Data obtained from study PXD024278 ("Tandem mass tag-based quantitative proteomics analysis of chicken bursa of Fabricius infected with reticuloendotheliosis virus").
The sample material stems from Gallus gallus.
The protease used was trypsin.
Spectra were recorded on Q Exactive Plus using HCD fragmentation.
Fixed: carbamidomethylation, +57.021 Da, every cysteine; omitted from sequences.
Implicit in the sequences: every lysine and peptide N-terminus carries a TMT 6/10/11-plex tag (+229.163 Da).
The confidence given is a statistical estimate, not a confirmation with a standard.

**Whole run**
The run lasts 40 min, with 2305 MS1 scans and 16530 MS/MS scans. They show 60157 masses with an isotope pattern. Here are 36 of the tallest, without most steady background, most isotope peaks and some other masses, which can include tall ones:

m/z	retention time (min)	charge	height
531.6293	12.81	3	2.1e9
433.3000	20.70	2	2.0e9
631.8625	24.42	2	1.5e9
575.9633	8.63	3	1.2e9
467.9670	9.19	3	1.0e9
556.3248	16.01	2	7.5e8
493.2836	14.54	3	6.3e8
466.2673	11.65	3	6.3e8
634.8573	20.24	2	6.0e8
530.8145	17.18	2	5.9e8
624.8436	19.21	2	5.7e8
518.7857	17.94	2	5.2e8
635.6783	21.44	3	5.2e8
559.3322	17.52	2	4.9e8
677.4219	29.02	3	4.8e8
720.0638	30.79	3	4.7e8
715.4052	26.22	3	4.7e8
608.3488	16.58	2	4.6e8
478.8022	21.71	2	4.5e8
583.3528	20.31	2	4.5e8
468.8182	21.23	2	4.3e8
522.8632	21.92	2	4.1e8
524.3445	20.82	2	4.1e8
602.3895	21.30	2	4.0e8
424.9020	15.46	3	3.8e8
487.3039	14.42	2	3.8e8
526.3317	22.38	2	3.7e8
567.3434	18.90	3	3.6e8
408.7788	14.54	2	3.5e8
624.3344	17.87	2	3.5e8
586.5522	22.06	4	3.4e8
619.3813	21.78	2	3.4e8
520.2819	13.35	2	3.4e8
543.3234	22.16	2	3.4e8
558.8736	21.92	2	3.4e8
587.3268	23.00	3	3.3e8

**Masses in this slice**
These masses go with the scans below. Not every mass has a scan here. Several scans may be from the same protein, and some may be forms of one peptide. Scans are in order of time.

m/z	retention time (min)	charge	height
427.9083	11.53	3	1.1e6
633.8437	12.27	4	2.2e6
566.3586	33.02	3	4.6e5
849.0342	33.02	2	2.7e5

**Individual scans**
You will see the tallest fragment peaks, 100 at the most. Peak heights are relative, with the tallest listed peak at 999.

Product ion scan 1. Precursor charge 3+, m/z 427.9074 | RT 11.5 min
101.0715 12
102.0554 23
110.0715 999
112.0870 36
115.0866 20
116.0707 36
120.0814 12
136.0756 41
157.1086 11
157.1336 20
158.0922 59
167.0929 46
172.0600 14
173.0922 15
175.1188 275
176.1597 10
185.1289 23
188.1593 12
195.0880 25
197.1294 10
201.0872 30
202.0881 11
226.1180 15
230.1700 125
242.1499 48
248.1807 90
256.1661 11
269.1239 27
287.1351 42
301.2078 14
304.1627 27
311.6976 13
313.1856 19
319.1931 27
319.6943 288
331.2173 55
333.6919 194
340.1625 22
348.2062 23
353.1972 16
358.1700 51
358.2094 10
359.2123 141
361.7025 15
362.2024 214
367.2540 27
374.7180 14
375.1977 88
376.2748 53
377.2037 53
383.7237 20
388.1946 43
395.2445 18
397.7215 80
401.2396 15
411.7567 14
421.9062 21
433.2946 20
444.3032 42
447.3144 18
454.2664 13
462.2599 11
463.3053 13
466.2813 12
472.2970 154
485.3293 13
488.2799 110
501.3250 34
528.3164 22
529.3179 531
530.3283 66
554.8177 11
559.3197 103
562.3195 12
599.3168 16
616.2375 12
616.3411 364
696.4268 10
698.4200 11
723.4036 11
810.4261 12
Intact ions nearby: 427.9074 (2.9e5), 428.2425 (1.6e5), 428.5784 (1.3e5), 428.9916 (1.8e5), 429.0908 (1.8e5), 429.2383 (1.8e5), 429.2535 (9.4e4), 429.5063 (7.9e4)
Labelled peaks:
Imm-E	102.0554
Imm-H	110.0715
Imm-R-NH3	112.0870
y1-H2O	157.1086
internal-AL-CO	157.1336
y1-NH3	158.0922
internal-GH-CO	167.0929
internal-AE-CO	173.0922
y1	175.1188
internal-AL	185.1289
internal-GH	195.0880
internal-AE	201.0872
internal-AE M+1	202.0881
cleaved tag	230.1700
internal-GAL	242.1499
internal-ALA	256.1661
y2-NH3	287.1351
y2	304.1627
internal-GALA	313.1856
a1	331.2173
b4++	333.6919
b5-H2O++	353.1972
y3-NH3	358.1700
b1	359.2123
b5++	362.2024
y3	375.1977
y7++	377.2037
b6++	397.7215
precursor-H2O+++	421.9062
a2	444.3032
b7++	454.2664
y9++	462.2599
b2	472.2970
y4	488.2799
a3	501.3250
b3	529.3179
y5	559.3197
y6-NH3	599.3168
y6	616.3411
b5	723.4036
y8	810.4261
Putative peptide: ELGHGALAER 99%
Source protein: Polyribonucleotide nucleotidyltransferase 1, mitochondrial (PNPT1, A0A1D5NZ09)

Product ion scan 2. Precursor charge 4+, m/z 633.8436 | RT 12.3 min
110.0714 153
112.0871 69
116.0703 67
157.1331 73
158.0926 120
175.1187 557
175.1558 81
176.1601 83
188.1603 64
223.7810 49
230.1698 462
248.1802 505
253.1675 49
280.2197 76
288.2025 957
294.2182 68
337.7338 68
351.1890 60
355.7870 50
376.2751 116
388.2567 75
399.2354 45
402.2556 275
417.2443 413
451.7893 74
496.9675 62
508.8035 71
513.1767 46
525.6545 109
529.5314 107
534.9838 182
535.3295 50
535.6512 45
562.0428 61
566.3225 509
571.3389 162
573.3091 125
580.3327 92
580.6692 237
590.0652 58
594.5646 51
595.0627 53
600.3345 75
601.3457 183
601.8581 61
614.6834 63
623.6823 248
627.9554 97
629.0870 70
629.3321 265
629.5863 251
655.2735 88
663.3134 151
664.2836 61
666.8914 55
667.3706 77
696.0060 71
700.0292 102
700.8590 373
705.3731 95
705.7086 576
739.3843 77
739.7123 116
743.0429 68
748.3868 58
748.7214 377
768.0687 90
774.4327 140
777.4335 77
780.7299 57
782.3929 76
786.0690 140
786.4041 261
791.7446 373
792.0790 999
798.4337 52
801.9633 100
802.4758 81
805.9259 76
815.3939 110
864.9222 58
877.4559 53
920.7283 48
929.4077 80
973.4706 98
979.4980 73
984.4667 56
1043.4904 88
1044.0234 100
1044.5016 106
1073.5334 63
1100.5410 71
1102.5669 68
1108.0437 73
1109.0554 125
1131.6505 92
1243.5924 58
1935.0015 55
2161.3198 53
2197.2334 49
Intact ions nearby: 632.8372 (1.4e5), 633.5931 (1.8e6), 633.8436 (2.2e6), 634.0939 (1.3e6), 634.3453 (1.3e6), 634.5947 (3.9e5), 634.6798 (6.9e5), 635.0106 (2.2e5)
Labelled peaks: none
Putative peptide: unknown

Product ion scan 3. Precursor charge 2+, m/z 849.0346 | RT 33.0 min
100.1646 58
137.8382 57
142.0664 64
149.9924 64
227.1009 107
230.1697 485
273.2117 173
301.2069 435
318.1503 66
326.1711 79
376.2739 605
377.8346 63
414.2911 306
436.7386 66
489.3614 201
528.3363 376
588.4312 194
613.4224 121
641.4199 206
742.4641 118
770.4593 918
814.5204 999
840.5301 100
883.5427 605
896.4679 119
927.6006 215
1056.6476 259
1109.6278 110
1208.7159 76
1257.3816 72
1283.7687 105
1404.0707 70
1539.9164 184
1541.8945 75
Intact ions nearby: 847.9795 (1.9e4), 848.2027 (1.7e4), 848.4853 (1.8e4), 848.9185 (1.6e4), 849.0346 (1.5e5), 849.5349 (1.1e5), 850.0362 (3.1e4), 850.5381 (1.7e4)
Labelled peaks:
internal-PE	227.1009
cleaved tag	230.1697
a1	273.2117
b1	301.2069
internal-PEV	326.1711
y1	376.2739
b2	414.2911
y2	489.3614
b3	528.3363
y3	588.4312
a4	613.4224
b4	641.4199
a5	742.4641
b5	770.4593
y5	814.5204
precursor-NH3++	840.5301
b6	883.5427
y6	927.6006
y7	1056.6476
b8	1109.6278
b9	1208.7159
y9	1283.7687
Putative peptide: AINIEIPEVLK 99%
Source protein: MSL complex subunit 3 (MSL3, A0A1D5PS75)

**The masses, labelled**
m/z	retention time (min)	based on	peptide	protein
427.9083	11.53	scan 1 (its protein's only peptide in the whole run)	ELGHGALAER	PNPT1 (rests on one peptide)
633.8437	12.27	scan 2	unknown	-
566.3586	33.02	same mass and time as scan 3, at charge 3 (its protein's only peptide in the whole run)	AINIEIPEVLK	MSL3 (rests on one peptide)
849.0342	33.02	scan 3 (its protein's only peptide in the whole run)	AINIEIPEVLK	MSL3 (rests on one peptide)